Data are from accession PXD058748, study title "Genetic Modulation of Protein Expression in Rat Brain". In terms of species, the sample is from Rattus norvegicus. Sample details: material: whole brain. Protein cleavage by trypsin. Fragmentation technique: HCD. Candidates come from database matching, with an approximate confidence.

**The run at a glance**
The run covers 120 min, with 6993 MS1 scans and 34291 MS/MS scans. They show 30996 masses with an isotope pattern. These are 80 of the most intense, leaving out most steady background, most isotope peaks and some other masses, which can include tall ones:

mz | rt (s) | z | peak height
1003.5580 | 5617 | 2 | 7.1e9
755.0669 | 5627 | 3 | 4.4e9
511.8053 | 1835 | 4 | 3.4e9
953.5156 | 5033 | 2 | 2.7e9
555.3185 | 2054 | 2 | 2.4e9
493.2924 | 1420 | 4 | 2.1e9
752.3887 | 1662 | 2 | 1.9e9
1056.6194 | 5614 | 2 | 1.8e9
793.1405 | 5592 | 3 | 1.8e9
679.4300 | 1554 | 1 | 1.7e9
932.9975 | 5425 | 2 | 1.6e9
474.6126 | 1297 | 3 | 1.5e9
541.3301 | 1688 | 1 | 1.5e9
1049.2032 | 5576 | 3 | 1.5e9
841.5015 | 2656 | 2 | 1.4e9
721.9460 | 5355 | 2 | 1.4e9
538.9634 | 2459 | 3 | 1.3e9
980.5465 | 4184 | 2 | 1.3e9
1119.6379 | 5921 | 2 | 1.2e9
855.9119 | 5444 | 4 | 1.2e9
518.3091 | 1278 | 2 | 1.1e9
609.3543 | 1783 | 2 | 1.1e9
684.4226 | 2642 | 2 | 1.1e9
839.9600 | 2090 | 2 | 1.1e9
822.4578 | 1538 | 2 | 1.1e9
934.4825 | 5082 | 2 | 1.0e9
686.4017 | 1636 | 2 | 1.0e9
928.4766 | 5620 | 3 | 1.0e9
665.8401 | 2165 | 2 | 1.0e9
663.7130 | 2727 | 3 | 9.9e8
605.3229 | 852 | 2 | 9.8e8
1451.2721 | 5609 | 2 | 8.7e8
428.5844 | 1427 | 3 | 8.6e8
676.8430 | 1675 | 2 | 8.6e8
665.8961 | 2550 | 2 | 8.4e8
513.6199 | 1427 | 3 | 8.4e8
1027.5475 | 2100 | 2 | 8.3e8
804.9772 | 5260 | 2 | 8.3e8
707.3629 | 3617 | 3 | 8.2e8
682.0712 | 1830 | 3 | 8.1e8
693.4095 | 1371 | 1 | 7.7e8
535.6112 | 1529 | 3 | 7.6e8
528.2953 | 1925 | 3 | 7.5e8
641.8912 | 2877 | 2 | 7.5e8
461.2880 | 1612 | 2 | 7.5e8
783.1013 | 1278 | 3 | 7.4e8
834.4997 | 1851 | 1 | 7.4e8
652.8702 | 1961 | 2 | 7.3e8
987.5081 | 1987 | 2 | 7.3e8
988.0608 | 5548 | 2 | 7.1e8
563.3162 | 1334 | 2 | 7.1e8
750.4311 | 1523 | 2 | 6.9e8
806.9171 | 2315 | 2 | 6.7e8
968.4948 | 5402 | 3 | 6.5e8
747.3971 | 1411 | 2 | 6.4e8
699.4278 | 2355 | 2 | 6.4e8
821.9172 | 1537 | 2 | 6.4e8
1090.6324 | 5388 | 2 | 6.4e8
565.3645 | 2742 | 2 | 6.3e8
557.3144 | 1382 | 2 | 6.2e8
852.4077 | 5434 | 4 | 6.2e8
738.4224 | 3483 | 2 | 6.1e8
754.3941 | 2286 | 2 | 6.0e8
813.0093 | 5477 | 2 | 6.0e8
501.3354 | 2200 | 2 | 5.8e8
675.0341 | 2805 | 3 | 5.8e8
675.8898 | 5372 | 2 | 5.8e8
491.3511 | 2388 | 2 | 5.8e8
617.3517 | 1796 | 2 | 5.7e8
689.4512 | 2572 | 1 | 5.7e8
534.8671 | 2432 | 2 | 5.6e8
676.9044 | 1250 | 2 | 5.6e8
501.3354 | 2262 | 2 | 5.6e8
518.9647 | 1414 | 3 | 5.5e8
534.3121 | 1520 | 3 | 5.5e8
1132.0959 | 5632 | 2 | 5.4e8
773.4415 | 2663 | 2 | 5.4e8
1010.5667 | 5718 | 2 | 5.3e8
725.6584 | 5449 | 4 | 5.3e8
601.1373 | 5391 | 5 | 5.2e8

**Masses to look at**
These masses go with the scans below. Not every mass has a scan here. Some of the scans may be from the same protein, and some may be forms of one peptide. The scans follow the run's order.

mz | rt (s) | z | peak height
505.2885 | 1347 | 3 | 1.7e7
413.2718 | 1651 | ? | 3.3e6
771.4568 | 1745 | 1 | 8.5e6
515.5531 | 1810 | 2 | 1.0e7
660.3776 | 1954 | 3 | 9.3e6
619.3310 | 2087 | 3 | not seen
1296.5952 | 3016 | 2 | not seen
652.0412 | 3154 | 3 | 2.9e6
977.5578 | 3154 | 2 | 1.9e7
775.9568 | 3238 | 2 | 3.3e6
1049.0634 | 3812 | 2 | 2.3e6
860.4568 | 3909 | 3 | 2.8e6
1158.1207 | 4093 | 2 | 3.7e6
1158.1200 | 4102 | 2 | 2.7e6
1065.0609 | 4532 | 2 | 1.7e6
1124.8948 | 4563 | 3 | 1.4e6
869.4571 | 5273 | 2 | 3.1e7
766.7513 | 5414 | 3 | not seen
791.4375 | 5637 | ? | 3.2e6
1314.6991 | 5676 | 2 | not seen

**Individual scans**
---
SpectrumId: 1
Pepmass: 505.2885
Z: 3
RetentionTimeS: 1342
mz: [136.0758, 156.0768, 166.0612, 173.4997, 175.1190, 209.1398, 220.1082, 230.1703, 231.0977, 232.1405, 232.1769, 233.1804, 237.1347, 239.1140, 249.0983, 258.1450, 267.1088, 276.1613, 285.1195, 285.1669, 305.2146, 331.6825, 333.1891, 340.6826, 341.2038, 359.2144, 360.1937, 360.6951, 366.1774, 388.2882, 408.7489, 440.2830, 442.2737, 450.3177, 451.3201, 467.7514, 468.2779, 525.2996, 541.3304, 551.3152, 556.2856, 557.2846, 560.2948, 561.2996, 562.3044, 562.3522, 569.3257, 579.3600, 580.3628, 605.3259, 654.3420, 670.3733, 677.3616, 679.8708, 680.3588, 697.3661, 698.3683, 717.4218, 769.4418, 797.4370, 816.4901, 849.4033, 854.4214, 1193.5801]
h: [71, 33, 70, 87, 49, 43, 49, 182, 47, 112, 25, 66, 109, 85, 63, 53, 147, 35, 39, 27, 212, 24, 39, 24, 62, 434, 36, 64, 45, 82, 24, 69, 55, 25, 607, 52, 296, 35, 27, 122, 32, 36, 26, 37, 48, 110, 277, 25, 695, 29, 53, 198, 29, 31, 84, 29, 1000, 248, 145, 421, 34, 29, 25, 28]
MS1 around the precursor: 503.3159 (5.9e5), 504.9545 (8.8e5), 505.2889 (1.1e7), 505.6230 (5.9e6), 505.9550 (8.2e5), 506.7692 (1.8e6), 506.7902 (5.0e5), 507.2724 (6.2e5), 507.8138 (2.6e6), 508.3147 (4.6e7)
Likeliest peptide: (+304.21)-YTEVHEK(+304.21)
Match confidence: 0.99
Other contenders: none in contention
Source protein: Tyrosine-protein phosphatase non-receptor type 23 (Ptpn23, O88902)
Fragment matches:
- imm Y, 136.08
- internal-VH-CO, 209.14
- internal-TE, 231.10
- internal-VH, 237.13
- internal-HE-CO, 239.11
- internal-HE-H2O, 249.10
- internal-HE, 267.11
- tag ion, 305.21
- y3 2+, 359.21
- internal-EVH, 366.18
- y4 2+, 408.75
- a1, 440.28
- y1, 451.32
- b5 2+, 467.75
- b1, 468.28
- a2, 541.33
- b2-H2O, 551.32
- y2-H2O, 562.35
- b2, 569.33
- y2, 580.36
- a3, 670.37
- b3-H2O, 680.36
- b3, 698.37
- y3, 717.42
- a4, 769.44
- b4, 797.44
- y4, 816.49

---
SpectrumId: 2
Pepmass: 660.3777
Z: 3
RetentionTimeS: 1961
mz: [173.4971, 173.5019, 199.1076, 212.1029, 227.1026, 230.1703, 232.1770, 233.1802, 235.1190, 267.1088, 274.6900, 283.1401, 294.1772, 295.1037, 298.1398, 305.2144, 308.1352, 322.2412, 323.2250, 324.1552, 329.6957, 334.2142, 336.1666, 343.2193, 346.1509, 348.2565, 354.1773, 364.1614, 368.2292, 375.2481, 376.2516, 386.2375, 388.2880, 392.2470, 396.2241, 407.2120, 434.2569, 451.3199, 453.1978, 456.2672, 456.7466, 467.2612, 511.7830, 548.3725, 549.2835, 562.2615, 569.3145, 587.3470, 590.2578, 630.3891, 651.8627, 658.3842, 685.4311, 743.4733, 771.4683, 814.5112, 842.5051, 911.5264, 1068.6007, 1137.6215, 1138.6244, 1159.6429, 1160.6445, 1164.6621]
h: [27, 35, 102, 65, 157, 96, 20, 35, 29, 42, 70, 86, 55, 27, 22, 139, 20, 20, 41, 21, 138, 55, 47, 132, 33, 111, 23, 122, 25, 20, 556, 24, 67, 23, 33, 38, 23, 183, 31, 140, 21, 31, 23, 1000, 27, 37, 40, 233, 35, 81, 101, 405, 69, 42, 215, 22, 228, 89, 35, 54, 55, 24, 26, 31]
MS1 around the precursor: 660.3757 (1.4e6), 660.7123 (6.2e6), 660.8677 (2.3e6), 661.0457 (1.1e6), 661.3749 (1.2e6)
Likeliest peptide: (+304.21)-APNALAPEPEHPK(+304.21)
Match confidence: 0.99
Other contenders: none in contention
Source protein: Adenylate kinase 2, mitochondrial (Ak2, A6ISG8)
Fragment matches:
- internal-PE-CO, 199.11
- internal-PN, 212.10
- internal-PE, 227.10
- internal-HP, 235.12
- internal-EH, 267.11
- y2 2+, 274.69
- internal-PNA, 283.14
- internal-APE, 298.14
- tag ion, 305.21
- internal-PEP, 324.16
- y3 2+, 343.22
- internal-PEH-H2O, 346.15
- a1, 348.26
- internal-PEH, 364.16
- b1, 376.25
- internal-PNAL, 396.22
- y1, 451.32
- internal-PEPE, 453.20
- y5 2+, 456.27
- internal-PNALA, 467.26
- y6-H2O 2+, 511.78
- y2, 548.37
- y7 2+, 569.31
- b3, 587.35
- internal-PEPEH, 590.26
- a4, 630.39
- b4, 658.38
- y3, 685.43
- a5, 743.47
- b5, 771.47
- a6, 814.51
- b6, 842.51
- y5, 911.53
- b8, 1068.60
- y7, 1137.62
- y7 iso1, 1138.62

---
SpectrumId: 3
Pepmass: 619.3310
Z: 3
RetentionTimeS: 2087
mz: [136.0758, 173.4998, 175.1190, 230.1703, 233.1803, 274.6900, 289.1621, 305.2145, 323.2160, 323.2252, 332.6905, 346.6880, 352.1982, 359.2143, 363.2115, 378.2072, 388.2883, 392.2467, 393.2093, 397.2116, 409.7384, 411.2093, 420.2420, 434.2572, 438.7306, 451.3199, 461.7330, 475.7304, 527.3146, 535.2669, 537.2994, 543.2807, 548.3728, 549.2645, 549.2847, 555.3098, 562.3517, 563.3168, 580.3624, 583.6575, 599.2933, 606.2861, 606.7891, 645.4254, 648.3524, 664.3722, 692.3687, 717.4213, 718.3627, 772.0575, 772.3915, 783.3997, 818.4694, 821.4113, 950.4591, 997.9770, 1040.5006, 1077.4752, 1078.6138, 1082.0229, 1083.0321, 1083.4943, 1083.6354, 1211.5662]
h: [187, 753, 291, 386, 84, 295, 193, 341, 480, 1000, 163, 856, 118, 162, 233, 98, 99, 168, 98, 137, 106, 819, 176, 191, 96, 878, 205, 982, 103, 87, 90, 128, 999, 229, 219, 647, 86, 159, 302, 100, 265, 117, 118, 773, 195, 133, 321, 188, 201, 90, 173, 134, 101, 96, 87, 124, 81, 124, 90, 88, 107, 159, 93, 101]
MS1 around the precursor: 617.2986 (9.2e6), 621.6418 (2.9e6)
Likeliest peptide: (+304.21)-SYHEEFNPPK(+304.21)
Match confidence: 0.99
Other contenders: none in contention
Source protein: Adenylate kinase 2, mitochondrial (Ak2, A6ISG8)
Fragment matches:
- imm Y, 136.08
- y2 2+, 274.69
- tag ion, 305.21
- y3 2+, 323.22
- b3 2+, 346.69
- b1, 392.25
- b4 2+, 411.21
- y1, 451.32
- b5 2+, 475.73
- a2, 527.31
- b2-H2O, 537.30
- y2, 548.37
- b6 2+, 549.26
- b2, 555.31
- b7 2+, 606.29
- b7 2+ iso1, 606.79
- y3, 645.43
- a3, 664.37
- b3, 692.37
- b4, 821.41
- b5, 950.46
- b7, 1211.57

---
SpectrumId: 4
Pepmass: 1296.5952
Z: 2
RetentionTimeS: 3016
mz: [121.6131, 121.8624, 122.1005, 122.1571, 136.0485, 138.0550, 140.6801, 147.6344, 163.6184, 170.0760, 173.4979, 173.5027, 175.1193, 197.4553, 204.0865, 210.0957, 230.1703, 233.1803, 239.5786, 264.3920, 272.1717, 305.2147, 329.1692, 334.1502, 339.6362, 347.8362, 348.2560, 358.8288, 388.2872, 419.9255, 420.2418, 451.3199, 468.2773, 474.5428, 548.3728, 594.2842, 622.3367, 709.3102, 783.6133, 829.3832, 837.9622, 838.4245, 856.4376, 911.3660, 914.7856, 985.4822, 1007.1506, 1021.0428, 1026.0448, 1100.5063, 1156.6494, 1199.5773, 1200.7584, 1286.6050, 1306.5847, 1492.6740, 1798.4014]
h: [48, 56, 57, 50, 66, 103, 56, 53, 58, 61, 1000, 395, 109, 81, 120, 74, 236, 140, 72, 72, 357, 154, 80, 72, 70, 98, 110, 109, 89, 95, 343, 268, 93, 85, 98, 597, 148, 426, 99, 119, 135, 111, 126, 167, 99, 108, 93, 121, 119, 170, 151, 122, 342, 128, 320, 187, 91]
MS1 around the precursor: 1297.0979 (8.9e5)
Likeliest peptide: (+304.21)-DTTSFEDVSPQGISDDSSTGSR
Match confidence: 0.99
Other contenders: none in contention
Source protein: Coiled coil domain containing 88A (Ccdc88a, A0ABK0LW68)
Fragment matches:
- y1, 175.12
- tag ion, 305.21
- b1, 420.24
- y6, 594.28
- b3, 622.34
- y7, 709.31
- b5-H2O, 838.42
- b5, 856.44
- y9, 911.37
- b6, 985.48
- b7, 1100.51
- b8, 1199.58
- b9, 1286.61
- y13, 1306.58
- y15, 1492.67

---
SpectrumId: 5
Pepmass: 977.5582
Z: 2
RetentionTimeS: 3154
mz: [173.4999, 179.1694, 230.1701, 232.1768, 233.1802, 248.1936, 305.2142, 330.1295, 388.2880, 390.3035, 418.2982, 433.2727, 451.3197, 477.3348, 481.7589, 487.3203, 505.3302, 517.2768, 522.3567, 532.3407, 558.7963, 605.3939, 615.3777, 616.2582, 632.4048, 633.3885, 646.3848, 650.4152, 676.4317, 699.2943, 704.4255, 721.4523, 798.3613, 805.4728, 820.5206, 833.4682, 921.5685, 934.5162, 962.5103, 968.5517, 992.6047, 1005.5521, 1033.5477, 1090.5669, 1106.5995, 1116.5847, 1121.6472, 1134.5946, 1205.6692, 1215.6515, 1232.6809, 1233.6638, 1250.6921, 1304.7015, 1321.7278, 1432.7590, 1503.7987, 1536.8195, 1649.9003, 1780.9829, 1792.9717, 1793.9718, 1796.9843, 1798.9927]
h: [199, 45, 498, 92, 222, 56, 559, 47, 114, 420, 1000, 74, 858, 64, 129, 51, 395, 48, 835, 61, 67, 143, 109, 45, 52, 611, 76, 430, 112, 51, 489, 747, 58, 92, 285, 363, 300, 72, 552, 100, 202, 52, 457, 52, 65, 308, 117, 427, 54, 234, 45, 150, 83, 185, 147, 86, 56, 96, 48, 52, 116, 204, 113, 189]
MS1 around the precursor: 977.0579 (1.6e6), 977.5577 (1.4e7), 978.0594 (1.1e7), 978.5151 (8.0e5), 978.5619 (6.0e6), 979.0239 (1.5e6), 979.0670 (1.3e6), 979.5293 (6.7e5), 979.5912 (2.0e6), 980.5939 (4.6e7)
Likeliest peptide: (+304.21)-LSQAEEATVAQAK(+304.21)
Match confidence: 0.99
Other contenders: none in contention
Source protein: A-kinase anchor protein 5 (Akap5, P24587)
Fragment matches:
- tag ion, 305.21
- internal-AEE, 330.13
- a1, 390.30
- b1, 418.30
- y1, 451.32
- a2, 477.33
- b2-H2O, 487.32
- b2, 505.33
- y2, 522.36
- a3, 605.39
- b3-H2O, 615.38
- y3-H2O, 632.40
- b3, 633.39
- y3, 650.42
- a4, 676.43
- b4, 704.43
- y4, 721.45
- a5, 805.47
- y5, 820.52
- b5, 833.47
- y6, 921.57
- a6, 934.52
- b6, 962.51
- parent-H2O 2+, 968.55
- y7, 992.60
- a7, 1005.55
- b7, 1033.55
- a8, 1106.60
- b8-H2O, 1116.58
- y8, 1121.65
- b8, 1134.59
- a9, 1205.67
- b9-H2O, 1215.65
- y9-H2O, 1232.68
- b9, 1233.66
- y9, 1250.69
- b10, 1304.70
- y10, 1321.73
- b11, 1432.76
- b12, 1503.80
- y12, 1536.82

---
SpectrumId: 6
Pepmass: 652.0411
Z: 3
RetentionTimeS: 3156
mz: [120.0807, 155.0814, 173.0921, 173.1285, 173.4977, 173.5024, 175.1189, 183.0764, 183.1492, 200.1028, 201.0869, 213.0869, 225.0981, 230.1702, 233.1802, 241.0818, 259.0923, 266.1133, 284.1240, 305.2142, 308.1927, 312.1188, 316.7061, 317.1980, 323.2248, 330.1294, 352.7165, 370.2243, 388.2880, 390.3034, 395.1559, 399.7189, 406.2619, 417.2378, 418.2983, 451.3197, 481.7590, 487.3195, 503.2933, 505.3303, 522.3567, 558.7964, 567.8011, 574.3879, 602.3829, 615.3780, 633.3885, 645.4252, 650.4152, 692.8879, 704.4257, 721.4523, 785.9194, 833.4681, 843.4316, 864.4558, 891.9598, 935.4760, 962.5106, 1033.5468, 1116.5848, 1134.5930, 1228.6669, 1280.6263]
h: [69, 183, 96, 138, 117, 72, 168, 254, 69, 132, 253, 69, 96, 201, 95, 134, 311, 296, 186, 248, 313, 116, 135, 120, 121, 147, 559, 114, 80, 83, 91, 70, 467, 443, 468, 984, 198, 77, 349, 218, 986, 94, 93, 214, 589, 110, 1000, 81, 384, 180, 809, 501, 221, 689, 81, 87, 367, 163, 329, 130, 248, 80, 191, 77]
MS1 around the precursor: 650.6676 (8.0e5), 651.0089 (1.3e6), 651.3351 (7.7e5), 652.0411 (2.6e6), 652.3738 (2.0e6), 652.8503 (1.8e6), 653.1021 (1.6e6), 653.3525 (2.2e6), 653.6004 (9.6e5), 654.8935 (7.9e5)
The same neutral mass as scan 5, in a different charge state and at about the same time. Shared peaks include that scan's b5, b6, b7, b8, y1, y2, y3 and y4.
Likeliest peptide: (+304.21)-LSQAEEATVAQAK(+304.21)
Match confidence: 0.99
Other contenders: none in contention
Source protein: A-kinase anchor protein 5 (Akap5, P24587)
Fragment matches:
- internal-AT-H2O, 155.08
- internal-AT, 173.09
- internal-AE-H2O, 183.08
- internal-QA, 200.10
- internal-AE, 201.09
- internal-EE-H2O, 241.08
- internal-EE, 259.09
- tag ion, 305.21
- internal-AEE-H2O, 312.12
- y3-NH3 2+, 317.20
- internal-AEE, 330.13
- y4-NH3 2+, 352.72
- a1, 390.30
- b1, 418.30
- y1, 451.32
- b2-H2O, 487.32
- b2, 505.33
- y2, 522.36
- b3-H2O, 615.38
- b3, 633.39
- y3, 650.42
- b4, 704.43
- y4, 721.45
- b5, 833.47
- b6, 962.51
- b7, 1033.55
- b8-H2O, 1116.58
- b8, 1134.59

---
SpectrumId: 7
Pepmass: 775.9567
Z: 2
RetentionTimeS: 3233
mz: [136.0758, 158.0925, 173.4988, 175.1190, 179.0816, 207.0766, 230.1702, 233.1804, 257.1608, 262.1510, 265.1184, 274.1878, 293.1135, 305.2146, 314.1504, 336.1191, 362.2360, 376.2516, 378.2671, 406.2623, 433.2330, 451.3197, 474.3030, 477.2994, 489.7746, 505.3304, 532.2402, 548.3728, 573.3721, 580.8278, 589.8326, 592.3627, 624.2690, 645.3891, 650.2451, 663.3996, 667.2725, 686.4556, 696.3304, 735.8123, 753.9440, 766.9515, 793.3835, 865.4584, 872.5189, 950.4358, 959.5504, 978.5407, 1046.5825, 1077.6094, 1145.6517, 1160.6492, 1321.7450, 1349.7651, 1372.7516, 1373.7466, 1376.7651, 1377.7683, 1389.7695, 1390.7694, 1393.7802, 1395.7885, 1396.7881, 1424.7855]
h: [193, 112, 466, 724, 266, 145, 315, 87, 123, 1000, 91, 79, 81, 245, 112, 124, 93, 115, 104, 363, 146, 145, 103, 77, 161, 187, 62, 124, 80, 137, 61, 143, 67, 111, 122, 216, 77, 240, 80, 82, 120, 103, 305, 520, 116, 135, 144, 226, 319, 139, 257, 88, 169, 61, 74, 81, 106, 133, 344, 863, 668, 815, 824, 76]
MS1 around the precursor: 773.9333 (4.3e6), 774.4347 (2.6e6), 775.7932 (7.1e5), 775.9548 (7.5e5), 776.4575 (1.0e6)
Likeliest peptide: (+304.21)-TVSSGELVTVVR
Match confidence: 0.99
Other contenders: none in contention
Source protein: Semaphorin 4C (Sema4c, A0A096MJS2)
Fragment matches:
- y1-NH3, 158.09
- y1, 175.12
- y2-NH3, 257.16
- y2, 274.19
- tag ion, 305.21
- a1, 378.27
- b1, 406.26
- y4, 474.30
- b2, 505.33
- y5, 573.37
- b3, 592.36
- y6, 686.46
- parent-H2O 2+, 766.95
- b6, 865.46
- y8, 872.52
- y9, 959.55
- b7, 978.54
- y10, 1046.58
- b8, 1077.61
- y11, 1145.65
- b9-H2O, 1160.65

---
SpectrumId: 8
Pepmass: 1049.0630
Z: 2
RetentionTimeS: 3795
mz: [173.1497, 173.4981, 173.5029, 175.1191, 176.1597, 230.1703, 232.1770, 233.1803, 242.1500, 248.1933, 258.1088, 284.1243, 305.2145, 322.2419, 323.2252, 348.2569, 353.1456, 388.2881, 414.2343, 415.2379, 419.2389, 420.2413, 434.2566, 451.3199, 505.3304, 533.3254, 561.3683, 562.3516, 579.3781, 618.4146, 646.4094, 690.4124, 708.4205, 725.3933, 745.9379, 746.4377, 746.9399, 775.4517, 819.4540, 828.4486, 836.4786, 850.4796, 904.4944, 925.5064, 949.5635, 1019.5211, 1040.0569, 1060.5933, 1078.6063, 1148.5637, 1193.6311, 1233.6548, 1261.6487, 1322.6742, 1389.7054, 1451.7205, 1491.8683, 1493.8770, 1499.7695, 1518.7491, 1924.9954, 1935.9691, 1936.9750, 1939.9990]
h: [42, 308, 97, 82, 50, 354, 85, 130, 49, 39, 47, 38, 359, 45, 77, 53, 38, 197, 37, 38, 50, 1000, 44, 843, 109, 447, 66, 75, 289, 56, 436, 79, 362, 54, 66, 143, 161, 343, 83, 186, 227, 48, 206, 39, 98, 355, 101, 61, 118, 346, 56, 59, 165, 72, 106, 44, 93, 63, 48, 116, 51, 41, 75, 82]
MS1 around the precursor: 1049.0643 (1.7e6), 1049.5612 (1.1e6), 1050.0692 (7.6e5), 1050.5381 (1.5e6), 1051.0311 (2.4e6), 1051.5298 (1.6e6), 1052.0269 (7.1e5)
Likeliest peptide: (+304.21)-DLLEEDELQEQK(+304.21)
Match confidence: 0.99
Other contenders: none in contention
Source protein: Tyrosine-protein phosphatase non-receptor type 23 (Ptpn23, O88902)
Fragment matches:
- internal-LQ, 242.15
- internal-QE, 258.11
- tag ion, 305.21
- b1, 420.24
- y1, 451.32
- a2, 505.33
- b2, 533.33
- y2-H2O, 561.37
- y2-NH3, 562.35
- y2, 579.38
- a3, 618.41
- b3, 646.41
- y3-H2O, 690.41
- y3, 708.42
- b4, 775.45
- y4-NH3, 819.45
- y4, 836.48
- b5, 904.49
- y5, 949.56
- b6, 1019.52
- parent-H2O 2+, 1040.06
- y6-H2O, 1060.59
- y6, 1078.61
- b7, 1148.56
- y7, 1193.63
- a8, 1233.65
- b8, 1261.65
- y8, 1322.67
- b9, 1389.71
- y9, 1451.72
- b10, 1518.75

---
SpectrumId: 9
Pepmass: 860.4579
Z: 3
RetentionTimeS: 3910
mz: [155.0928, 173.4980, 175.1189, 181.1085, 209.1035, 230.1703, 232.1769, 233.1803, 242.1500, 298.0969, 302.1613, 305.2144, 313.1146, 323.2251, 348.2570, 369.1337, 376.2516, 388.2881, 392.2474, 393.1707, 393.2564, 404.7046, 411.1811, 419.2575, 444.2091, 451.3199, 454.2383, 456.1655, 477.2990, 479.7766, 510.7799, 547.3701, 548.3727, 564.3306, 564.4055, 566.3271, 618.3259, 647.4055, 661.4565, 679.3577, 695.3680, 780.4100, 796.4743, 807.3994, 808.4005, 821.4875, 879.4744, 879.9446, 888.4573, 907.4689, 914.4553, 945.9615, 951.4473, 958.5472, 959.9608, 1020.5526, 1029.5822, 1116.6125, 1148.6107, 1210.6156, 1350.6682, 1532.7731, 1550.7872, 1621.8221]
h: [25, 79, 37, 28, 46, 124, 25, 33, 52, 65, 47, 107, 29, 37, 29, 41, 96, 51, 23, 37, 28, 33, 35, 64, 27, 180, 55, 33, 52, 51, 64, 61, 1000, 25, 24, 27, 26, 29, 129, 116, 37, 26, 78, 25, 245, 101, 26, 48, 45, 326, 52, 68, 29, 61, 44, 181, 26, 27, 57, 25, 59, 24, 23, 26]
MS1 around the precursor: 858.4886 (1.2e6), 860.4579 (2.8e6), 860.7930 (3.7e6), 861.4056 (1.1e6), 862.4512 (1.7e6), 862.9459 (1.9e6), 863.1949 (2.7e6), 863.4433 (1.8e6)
Likeliest peptide: (+304.21)-ATSDEVLQSDLSAHC(+57.02)IPK(+304.21)
Match confidence: 0.99
Other contenders: none in contention
Source protein: Protein phosphatase 1E (Ppm1e, Q80Z30)
Fragment matches:
- internal-AH-CO, 181.11
- internal-AH, 209.10
- internal-LQ, 242.15
- internal-HC(+57.02), 298.10
- tag ion, 305.21
- a1, 348.26
- internal-AHC(+57.02), 369.13
- b1, 376.25
- internal-HC(+57.02)I, 411.18
- internal-LQSD, 444.21
- y1, 451.32
- internal-SAHC(+57.02), 456.17
- b2, 477.30
- y5 2+, 479.78
- y2, 548.37
- b3, 564.33
- y3, 661.46
- b4, 679.36
- y11 2+, 780.41
- b5, 808.40
- y4, 821.49
- a6, 879.47
- b14 2+, 879.94
- b6, 907.47
- b15-NH3 2+, 951.45
- y5, 958.55
- b15 2+, 959.96
- b7, 1020.55
- y6, 1029.58
- y7, 1116.61
- b8, 1148.61
- b10, 1350.67
- b12-H2O, 1532.77
- b12, 1550.79
- b13, 1621.82

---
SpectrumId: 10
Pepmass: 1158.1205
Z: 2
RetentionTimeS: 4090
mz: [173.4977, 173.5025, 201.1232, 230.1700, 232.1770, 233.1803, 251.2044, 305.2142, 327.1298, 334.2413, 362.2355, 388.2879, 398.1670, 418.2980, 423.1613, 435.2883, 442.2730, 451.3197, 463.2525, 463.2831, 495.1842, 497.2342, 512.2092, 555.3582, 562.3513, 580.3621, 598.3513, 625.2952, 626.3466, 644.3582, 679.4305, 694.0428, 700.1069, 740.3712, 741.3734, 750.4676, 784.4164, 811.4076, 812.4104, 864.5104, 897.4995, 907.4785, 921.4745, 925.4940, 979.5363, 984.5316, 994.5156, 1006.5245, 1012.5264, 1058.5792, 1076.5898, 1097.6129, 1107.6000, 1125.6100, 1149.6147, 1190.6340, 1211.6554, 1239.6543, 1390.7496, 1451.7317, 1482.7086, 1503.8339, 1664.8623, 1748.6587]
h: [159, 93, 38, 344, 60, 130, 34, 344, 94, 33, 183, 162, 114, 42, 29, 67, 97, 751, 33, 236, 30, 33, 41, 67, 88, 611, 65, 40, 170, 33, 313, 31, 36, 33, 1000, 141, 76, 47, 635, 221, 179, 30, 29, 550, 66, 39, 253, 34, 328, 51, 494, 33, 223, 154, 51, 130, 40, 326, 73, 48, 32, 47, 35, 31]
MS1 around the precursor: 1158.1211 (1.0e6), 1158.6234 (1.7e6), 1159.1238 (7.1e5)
Likeliest peptide: (+304.21)-GTYDAISLNPDNAVEK(+304.21)
Match confidence: 0.99
Other contenders: none in contention
Source protein: EEF1A lysine methyltransferase 2 (Eef1akmt2, A0A8I5ZLB6)
Fragment matches:
- internal-IS, 201.12
- tag ion, 305.21
- internal-NPD, 327.13
- a1, 334.24
- b1, 362.24
- internal-PDNA, 398.17
- a2, 435.29
- y1, 451.32
- b2, 463.28
- internal-PDNAV, 497.23
- y2-H2O, 562.35
- y2, 580.36
- a3, 598.35
- b3, 626.35
- y3, 679.43
- b4, 741.37
- y4, 750.47
- a5, 784.42
- b5, 812.41
- y5, 864.51
- a6, 897.50
- b6-H2O, 907.48
- b6, 925.49
- y6, 979.54
- a7, 984.53
- b7-H2O, 994.52
- b7, 1012.53
- y7-H2O, 1058.58
- y7, 1076.59
- a8, 1097.61
- b8-H2O, 1107.60
- b8, 1125.61
- parent-NH3 2+, 1149.61
- y8, 1190.63
- a9, 1211.66
- b9, 1239.65
- y10, 1390.75
- b11, 1451.73
- y11, 1503.83

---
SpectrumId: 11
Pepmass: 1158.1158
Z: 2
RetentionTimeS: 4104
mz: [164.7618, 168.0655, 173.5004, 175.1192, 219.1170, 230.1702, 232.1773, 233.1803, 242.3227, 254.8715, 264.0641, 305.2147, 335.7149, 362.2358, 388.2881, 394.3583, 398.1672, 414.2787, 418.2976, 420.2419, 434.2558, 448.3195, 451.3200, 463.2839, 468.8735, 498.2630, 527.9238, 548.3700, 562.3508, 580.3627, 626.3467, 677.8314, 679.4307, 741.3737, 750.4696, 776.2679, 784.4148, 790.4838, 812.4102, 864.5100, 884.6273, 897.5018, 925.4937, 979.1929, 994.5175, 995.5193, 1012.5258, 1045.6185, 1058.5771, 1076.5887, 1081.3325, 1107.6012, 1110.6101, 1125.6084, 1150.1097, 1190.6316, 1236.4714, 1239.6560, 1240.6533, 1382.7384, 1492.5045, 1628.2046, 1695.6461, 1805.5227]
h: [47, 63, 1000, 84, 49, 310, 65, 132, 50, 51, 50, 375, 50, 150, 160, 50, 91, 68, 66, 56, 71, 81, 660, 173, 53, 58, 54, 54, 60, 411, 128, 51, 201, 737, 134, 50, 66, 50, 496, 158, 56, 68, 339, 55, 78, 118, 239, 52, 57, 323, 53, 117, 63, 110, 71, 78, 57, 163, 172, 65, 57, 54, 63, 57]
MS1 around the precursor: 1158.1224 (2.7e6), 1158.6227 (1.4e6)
The same precursor as scan 10 and at about the same time. The peaks in common include that scan's b9, y1, y2, y3, y4, y5, y7 and y8.
Likeliest peptide: (+304.21)-GTYDAISLNPDNAVEK(+304.21)
Match confidence: 0.99
Other contenders: none in contention
Source protein: EEF1A lysine methyltransferase 2 (Eef1akmt2, A0A8I5ZLB6)
Fragment matches:
- tag ion, 305.21
- b1, 362.24
- internal-PDNA, 398.17
- y1, 451.32
- b2, 463.28
- y2-H2O, 562.35
- y2, 580.36
- b3, 626.35
- y3, 679.43
- b4, 741.37
- y4, 750.47
- a5, 784.41
- b5, 812.41
- y5, 864.51
- a6, 897.50
- b6, 925.49
- b7-H2O, 994.52
- b7, 1012.53
- y7-H2O, 1058.58
- y7, 1076.59
- b8-H2O, 1107.60
- b8, 1125.61
- y8, 1190.63
- b9, 1239.66
- b9 iso1, 1240.65

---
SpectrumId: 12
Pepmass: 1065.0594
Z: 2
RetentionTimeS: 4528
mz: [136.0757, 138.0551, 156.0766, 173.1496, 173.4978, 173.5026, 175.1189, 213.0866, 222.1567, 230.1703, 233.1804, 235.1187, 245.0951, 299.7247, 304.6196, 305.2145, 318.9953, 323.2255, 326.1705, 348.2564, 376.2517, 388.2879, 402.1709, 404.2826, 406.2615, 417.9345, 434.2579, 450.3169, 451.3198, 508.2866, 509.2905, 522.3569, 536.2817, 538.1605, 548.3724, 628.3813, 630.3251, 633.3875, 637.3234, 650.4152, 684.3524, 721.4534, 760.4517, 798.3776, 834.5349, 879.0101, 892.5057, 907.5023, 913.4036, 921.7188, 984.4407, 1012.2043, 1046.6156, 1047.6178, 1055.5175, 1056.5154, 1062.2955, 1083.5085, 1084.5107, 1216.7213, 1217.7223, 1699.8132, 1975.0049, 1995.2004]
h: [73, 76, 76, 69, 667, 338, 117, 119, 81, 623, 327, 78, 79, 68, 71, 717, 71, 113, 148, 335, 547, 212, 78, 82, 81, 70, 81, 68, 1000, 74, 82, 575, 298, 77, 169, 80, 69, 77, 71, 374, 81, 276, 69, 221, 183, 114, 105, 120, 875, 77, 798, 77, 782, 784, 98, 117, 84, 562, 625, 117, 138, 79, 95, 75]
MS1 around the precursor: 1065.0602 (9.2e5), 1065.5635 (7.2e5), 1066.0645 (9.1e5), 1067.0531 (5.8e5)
Likeliest peptide: (+304.21)-AC(+57.02)FDDAVPDIAQAK(+304.21)
Match confidence: 0.99
Other contenders: none in contention
Source protein: Kelch domain containing 4 (Klhdc4, D3ZU48)
Fragment matches:
- internal-PD, 213.09
- tag ion, 305.21
- internal-PDI, 326.17
- a1, 348.26
- b1, 376.25
- y1, 451.32
- a2, 508.29
- y2, 522.36
- b2, 536.28
- internal-C(+57.02)FDD, 538.16
- y3-NH3, 633.39
- y3, 650.42
- y4, 721.45
- b4, 798.38
- y5, 834.53
- b5, 913.40
- b6, 984.44
- y7, 1046.62
- y7 iso1, 1047.62
- a7, 1055.52
- a7 iso1, 1056.52
- b7, 1083.51
- b7 iso1, 1084.51
- y9, 1216.72
- y9 iso1, 1217.72

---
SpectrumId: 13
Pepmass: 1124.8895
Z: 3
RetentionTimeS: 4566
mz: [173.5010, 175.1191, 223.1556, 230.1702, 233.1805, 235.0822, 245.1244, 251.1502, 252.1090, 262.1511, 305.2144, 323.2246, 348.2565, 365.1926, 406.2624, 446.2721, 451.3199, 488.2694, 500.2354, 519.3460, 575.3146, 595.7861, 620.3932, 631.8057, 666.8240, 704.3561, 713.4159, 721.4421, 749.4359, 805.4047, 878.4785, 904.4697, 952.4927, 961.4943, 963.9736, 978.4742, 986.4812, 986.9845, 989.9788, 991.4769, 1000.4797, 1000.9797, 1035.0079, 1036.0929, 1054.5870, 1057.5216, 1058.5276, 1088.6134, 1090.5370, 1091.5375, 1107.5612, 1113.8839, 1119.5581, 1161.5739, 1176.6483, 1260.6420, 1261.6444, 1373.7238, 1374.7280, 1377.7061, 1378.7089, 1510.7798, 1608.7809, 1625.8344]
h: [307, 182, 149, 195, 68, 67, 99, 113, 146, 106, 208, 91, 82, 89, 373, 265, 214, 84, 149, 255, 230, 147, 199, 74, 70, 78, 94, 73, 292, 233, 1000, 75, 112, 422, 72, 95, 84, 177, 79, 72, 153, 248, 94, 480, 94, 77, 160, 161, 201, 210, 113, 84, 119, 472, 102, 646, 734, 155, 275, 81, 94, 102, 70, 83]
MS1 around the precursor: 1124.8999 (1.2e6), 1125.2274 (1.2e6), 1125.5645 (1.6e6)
Likeliest peptide: (+304.21)-TLTEEPLSSDAANDNHIVAEGVTEEALSR
Match confidence: 0.99
Other contenders: none in contention
Source protein: Tetratricopeptide repeat protein 39C (Ttc39c, Q0VGK2)
Fragment matches:
- y1, 175.12
- internal-HI-CO, 223.16
- y2-NH3, 245.12
- internal-HI, 251.15
- internal-NH, 252.11
- y2, 262.15
- tag ion, 305.21
- internal-NHI, 365.19
- b1, 406.26
- y4, 446.27
- internal-PLSSD, 500.24
- b2, 519.35
- y5, 575.31
- b3, 620.39
- y6, 704.36
- a4, 721.44
- b4, 749.44
- y7, 805.40
- b5, 878.48
- y8, 904.47
- y9, 961.49
- y19-NH3 2+, 989.98
- b16-H2O 2+, 991.48
- b16 2+, 1000.48
- b16 2+ iso1, 1000.98
- b7, 1088.61
- y10, 1090.54
- y10 iso1, 1091.54
- y11, 1161.57
- y12, 1260.64
- y12 iso1, 1261.64
- y13, 1373.72
- b10, 1377.71
- b10 iso1, 1378.71
- y14, 1510.78

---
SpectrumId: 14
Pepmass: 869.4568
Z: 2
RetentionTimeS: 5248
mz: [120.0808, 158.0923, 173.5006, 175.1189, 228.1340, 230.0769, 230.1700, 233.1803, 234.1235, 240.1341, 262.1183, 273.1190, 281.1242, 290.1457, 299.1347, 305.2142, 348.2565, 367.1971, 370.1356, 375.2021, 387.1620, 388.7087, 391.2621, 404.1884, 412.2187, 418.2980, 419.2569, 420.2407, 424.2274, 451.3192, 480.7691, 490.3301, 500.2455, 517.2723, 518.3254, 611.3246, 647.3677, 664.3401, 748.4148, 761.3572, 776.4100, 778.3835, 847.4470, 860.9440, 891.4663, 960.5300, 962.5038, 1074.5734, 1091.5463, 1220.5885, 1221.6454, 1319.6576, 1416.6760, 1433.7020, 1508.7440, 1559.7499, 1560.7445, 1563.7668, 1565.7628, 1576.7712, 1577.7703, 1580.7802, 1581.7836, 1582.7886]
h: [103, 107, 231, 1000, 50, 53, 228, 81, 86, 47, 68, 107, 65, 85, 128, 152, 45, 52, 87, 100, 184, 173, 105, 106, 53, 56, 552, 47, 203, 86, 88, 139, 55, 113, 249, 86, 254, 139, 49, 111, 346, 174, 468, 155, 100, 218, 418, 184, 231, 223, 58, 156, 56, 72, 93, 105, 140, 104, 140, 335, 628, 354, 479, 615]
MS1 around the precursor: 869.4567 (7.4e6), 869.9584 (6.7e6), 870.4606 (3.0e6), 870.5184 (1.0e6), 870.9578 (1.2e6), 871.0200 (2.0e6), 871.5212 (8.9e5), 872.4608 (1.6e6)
Likeliest peptide: (+304.21)-NVEEAINFINDR
Match confidence: 0.99
Other contenders: none in contention
Source protein: Aldehyde dehydrogenase family 3 member A2 (Aldh3a2, P30839)
Fragment matches:
- imm F, 120.08
- y1-NH3, 158.09
- y1, 175.12
- internal-IN, 228.13
- internal-ND, 230.08
- internal-NF-CO, 234.12
- internal-NF, 262.12
- y2-NH3, 273.12
- y2, 290.15
- tag ion, 305.21
- internal-INF, 375.20
- y3-NH3, 387.16
- a1, 391.26
- y3, 404.19
- b1, 419.26
- a2, 490.33
- y4-NH3, 500.25
- y4, 517.27
- b2, 518.33
- b3, 647.37
- y5, 664.34
- a4, 748.41
- y6-NH3, 761.36
- b4, 776.41
- y6, 778.38
- b5, 847.45
- parent-NH3 2+, 860.94
- y7, 891.47
- b6, 960.53
- y8, 962.50
- b7, 1074.57
- y9, 1091.55
- y10, 1220.59
- b8, 1221.65
- y11, 1319.66

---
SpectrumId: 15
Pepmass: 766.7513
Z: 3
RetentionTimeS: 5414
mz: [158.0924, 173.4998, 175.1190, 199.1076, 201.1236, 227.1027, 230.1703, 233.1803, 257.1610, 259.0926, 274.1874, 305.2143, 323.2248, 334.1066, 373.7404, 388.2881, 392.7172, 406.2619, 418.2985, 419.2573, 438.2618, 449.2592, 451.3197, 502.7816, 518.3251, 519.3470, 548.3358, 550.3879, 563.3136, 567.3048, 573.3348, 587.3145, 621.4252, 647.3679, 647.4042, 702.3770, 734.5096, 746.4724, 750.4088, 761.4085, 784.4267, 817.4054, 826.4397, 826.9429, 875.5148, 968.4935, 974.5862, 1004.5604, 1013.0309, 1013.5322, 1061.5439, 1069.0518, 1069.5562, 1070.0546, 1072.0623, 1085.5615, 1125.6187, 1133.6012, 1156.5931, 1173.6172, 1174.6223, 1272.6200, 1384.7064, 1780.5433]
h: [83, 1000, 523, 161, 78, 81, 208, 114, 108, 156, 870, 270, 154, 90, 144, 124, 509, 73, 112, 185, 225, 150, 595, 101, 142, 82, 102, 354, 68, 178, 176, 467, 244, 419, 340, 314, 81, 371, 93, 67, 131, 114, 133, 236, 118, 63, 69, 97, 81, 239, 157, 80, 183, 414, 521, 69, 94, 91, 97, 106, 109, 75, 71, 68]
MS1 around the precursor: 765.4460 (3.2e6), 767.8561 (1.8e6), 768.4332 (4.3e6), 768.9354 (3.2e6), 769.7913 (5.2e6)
Likeliest peptide: (+304.21)-NVEHIIDSLRDEGIEVR
Match confidence: 0.99
Other contenders: none in contention
Source protein: NAD kinase 2, mitochondrial (Nadk2, Q1HCL7)
Fragment matches:
- y1-NH3, 158.09
- y1, 175.12
- y2-NH3, 257.16
- y2, 274.19
- tag ion, 305.21
- b4 2+, 392.72
- b1, 419.26
- b5 2+, 449.26
- b2, 518.33
- b7 2+, 563.31
- y5, 573.33
- y10 2+, 587.31
- b3, 647.37
- y6, 702.38
- b4, 784.43
- y7, 817.41
- y14 2+, 826.44
- y14 2+ iso1, 826.94
- b15 2+, 1013.03
- y9-NH3, 1069.56
- b7, 1125.62
- y10-NH3, 1156.59
- y10, 1173.62
- y10 iso1, 1174.62
- y12-NH3, 1384.71

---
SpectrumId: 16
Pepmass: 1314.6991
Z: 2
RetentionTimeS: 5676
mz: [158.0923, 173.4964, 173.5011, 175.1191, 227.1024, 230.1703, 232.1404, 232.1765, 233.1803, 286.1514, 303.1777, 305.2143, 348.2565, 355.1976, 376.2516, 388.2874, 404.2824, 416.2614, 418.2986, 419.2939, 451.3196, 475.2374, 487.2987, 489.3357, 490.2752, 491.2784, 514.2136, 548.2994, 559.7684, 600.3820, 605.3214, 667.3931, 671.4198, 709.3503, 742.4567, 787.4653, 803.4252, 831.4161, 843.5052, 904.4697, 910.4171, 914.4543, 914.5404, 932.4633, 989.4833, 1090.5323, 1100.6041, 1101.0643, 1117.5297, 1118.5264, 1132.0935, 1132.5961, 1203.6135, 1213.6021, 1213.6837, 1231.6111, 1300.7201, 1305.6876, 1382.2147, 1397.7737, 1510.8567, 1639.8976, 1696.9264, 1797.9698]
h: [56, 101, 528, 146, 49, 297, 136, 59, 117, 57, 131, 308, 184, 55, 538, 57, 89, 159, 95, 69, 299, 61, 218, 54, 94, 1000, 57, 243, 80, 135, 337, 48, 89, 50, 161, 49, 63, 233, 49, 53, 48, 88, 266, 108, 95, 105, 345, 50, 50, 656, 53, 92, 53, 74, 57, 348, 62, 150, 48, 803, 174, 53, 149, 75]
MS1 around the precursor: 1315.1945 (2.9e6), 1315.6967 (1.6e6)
Likeliest peptide: (+304.21)-ADGGPETGELPSIGEATAALALAGR
Match confidence: 0.99
Other contenders: none in contention
Source protein: Pleckstrin homology-like domain family B member 1 (Phldb1, Q63312)
Fragment matches:
- y1-NH3, 158.09
- y1, 175.12
- internal-PE, 227.10
- y2, 232.14
- y3-NH3, 286.15
- y3, 303.18
- tag ion, 305.21
- a1, 348.26
- internal-PSIG, 355.20
- b1, 376.25
- y4, 416.26
- y5, 487.30
- b2, 491.28
- internal-PETGE, 514.21
- b3, 548.30
- y6, 600.38
- b4, 605.32
- y7, 671.42
- y8, 742.46
- a6, 803.43
- b6, 831.42
- y9, 843.51
- a7, 904.47
- b7-H2O, 914.45
- y10, 914.54
- b7, 932.46
- b8, 989.48
- a9, 1090.53
- y12, 1100.60
- b9, 1118.53
- a10, 1203.61
- b10-H2O, 1213.60
- y13, 1213.68
- b10, 1231.61
- y14, 1300.72
- parent-H2O 2+, 1305.69
- y15, 1397.77
- y16, 1510.86
- y17, 1639.90
- y18, 1696.93
- y19, 1797.97

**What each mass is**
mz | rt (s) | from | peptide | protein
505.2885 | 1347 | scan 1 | (+304.21)-YTEVHEK(+304.21) | Ptpn23
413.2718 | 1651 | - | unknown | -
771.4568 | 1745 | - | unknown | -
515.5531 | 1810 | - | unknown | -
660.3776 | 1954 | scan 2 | (+304.21)-APNALAPEPEHPK(+304.21) | Ak2
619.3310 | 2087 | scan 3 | (+304.21)-SYHEEFNPPK(+304.21) | Ak2
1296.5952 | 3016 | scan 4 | (+304.21)-DTTSFEDVSPQGISDDSSTGSR | Ccdc88a
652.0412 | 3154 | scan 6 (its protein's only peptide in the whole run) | (+304.21)-LSQAEEATVAQAK(+304.21) | Akap5 (rests on one peptide)
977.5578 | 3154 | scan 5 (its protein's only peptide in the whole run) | (+304.21)-LSQAEEATVAQAK(+304.21) | Akap5 (rests on one peptide)
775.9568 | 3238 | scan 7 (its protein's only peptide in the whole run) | (+304.21)-TVSSGELVTVVR | Sema4c (rests on one peptide)
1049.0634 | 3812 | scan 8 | (+304.21)-DLLEEDELQEQK(+304.21) | Ptpn23
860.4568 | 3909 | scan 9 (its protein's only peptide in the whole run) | (+304.21)-ATSDEVLQSDLSAHC(+57.02)IPK(+304.21) | Ppm1e (rests on one peptide)
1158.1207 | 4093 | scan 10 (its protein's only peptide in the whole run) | (+304.21)-GTYDAISLNPDNAVEK(+304.21) | Eef1akmt2 (rests on one peptide)
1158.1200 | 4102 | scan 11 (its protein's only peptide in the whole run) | (+304.21)-GTYDAISLNPDNAVEK(+304.21) | Eef1akmt2 (rests on one peptide)
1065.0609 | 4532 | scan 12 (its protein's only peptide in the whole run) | (+304.21)-AC(+57.02)FDDAVPDIAQAK(+304.21) | Klhdc4 (rests on one peptide)
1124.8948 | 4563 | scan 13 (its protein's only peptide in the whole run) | (+304.21)-TLTEEPLSSDAANDNHIVAEGVTEEALSR | Ttc39c (rests on one peptide)
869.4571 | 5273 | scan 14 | (+304.21)-NVEEAINFINDR | Aldh3a2
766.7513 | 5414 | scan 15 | (+304.21)-NVEHIIDSLRDEGIEVR | Nadk2
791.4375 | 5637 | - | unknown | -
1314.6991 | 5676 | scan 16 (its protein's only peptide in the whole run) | (+304.21)-ADGGPETGELPSIGEATAALALAGR | Phldb1 (rests on one peptide)

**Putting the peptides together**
- Scans 1 and 8: 2 peptides of Tyrosine-protein phosphatase non-receptor type 23 (Ptpn23, O88902). These scans cover residues 286-297 and 328-334 of its 1499 residues.
- Scans 2 and 3: 2 peptides of Adenylate kinase 2, mitochondrial (Ak2, A6ISG8). These scans cover residues 2-14 and 151-160 of its 239 residues.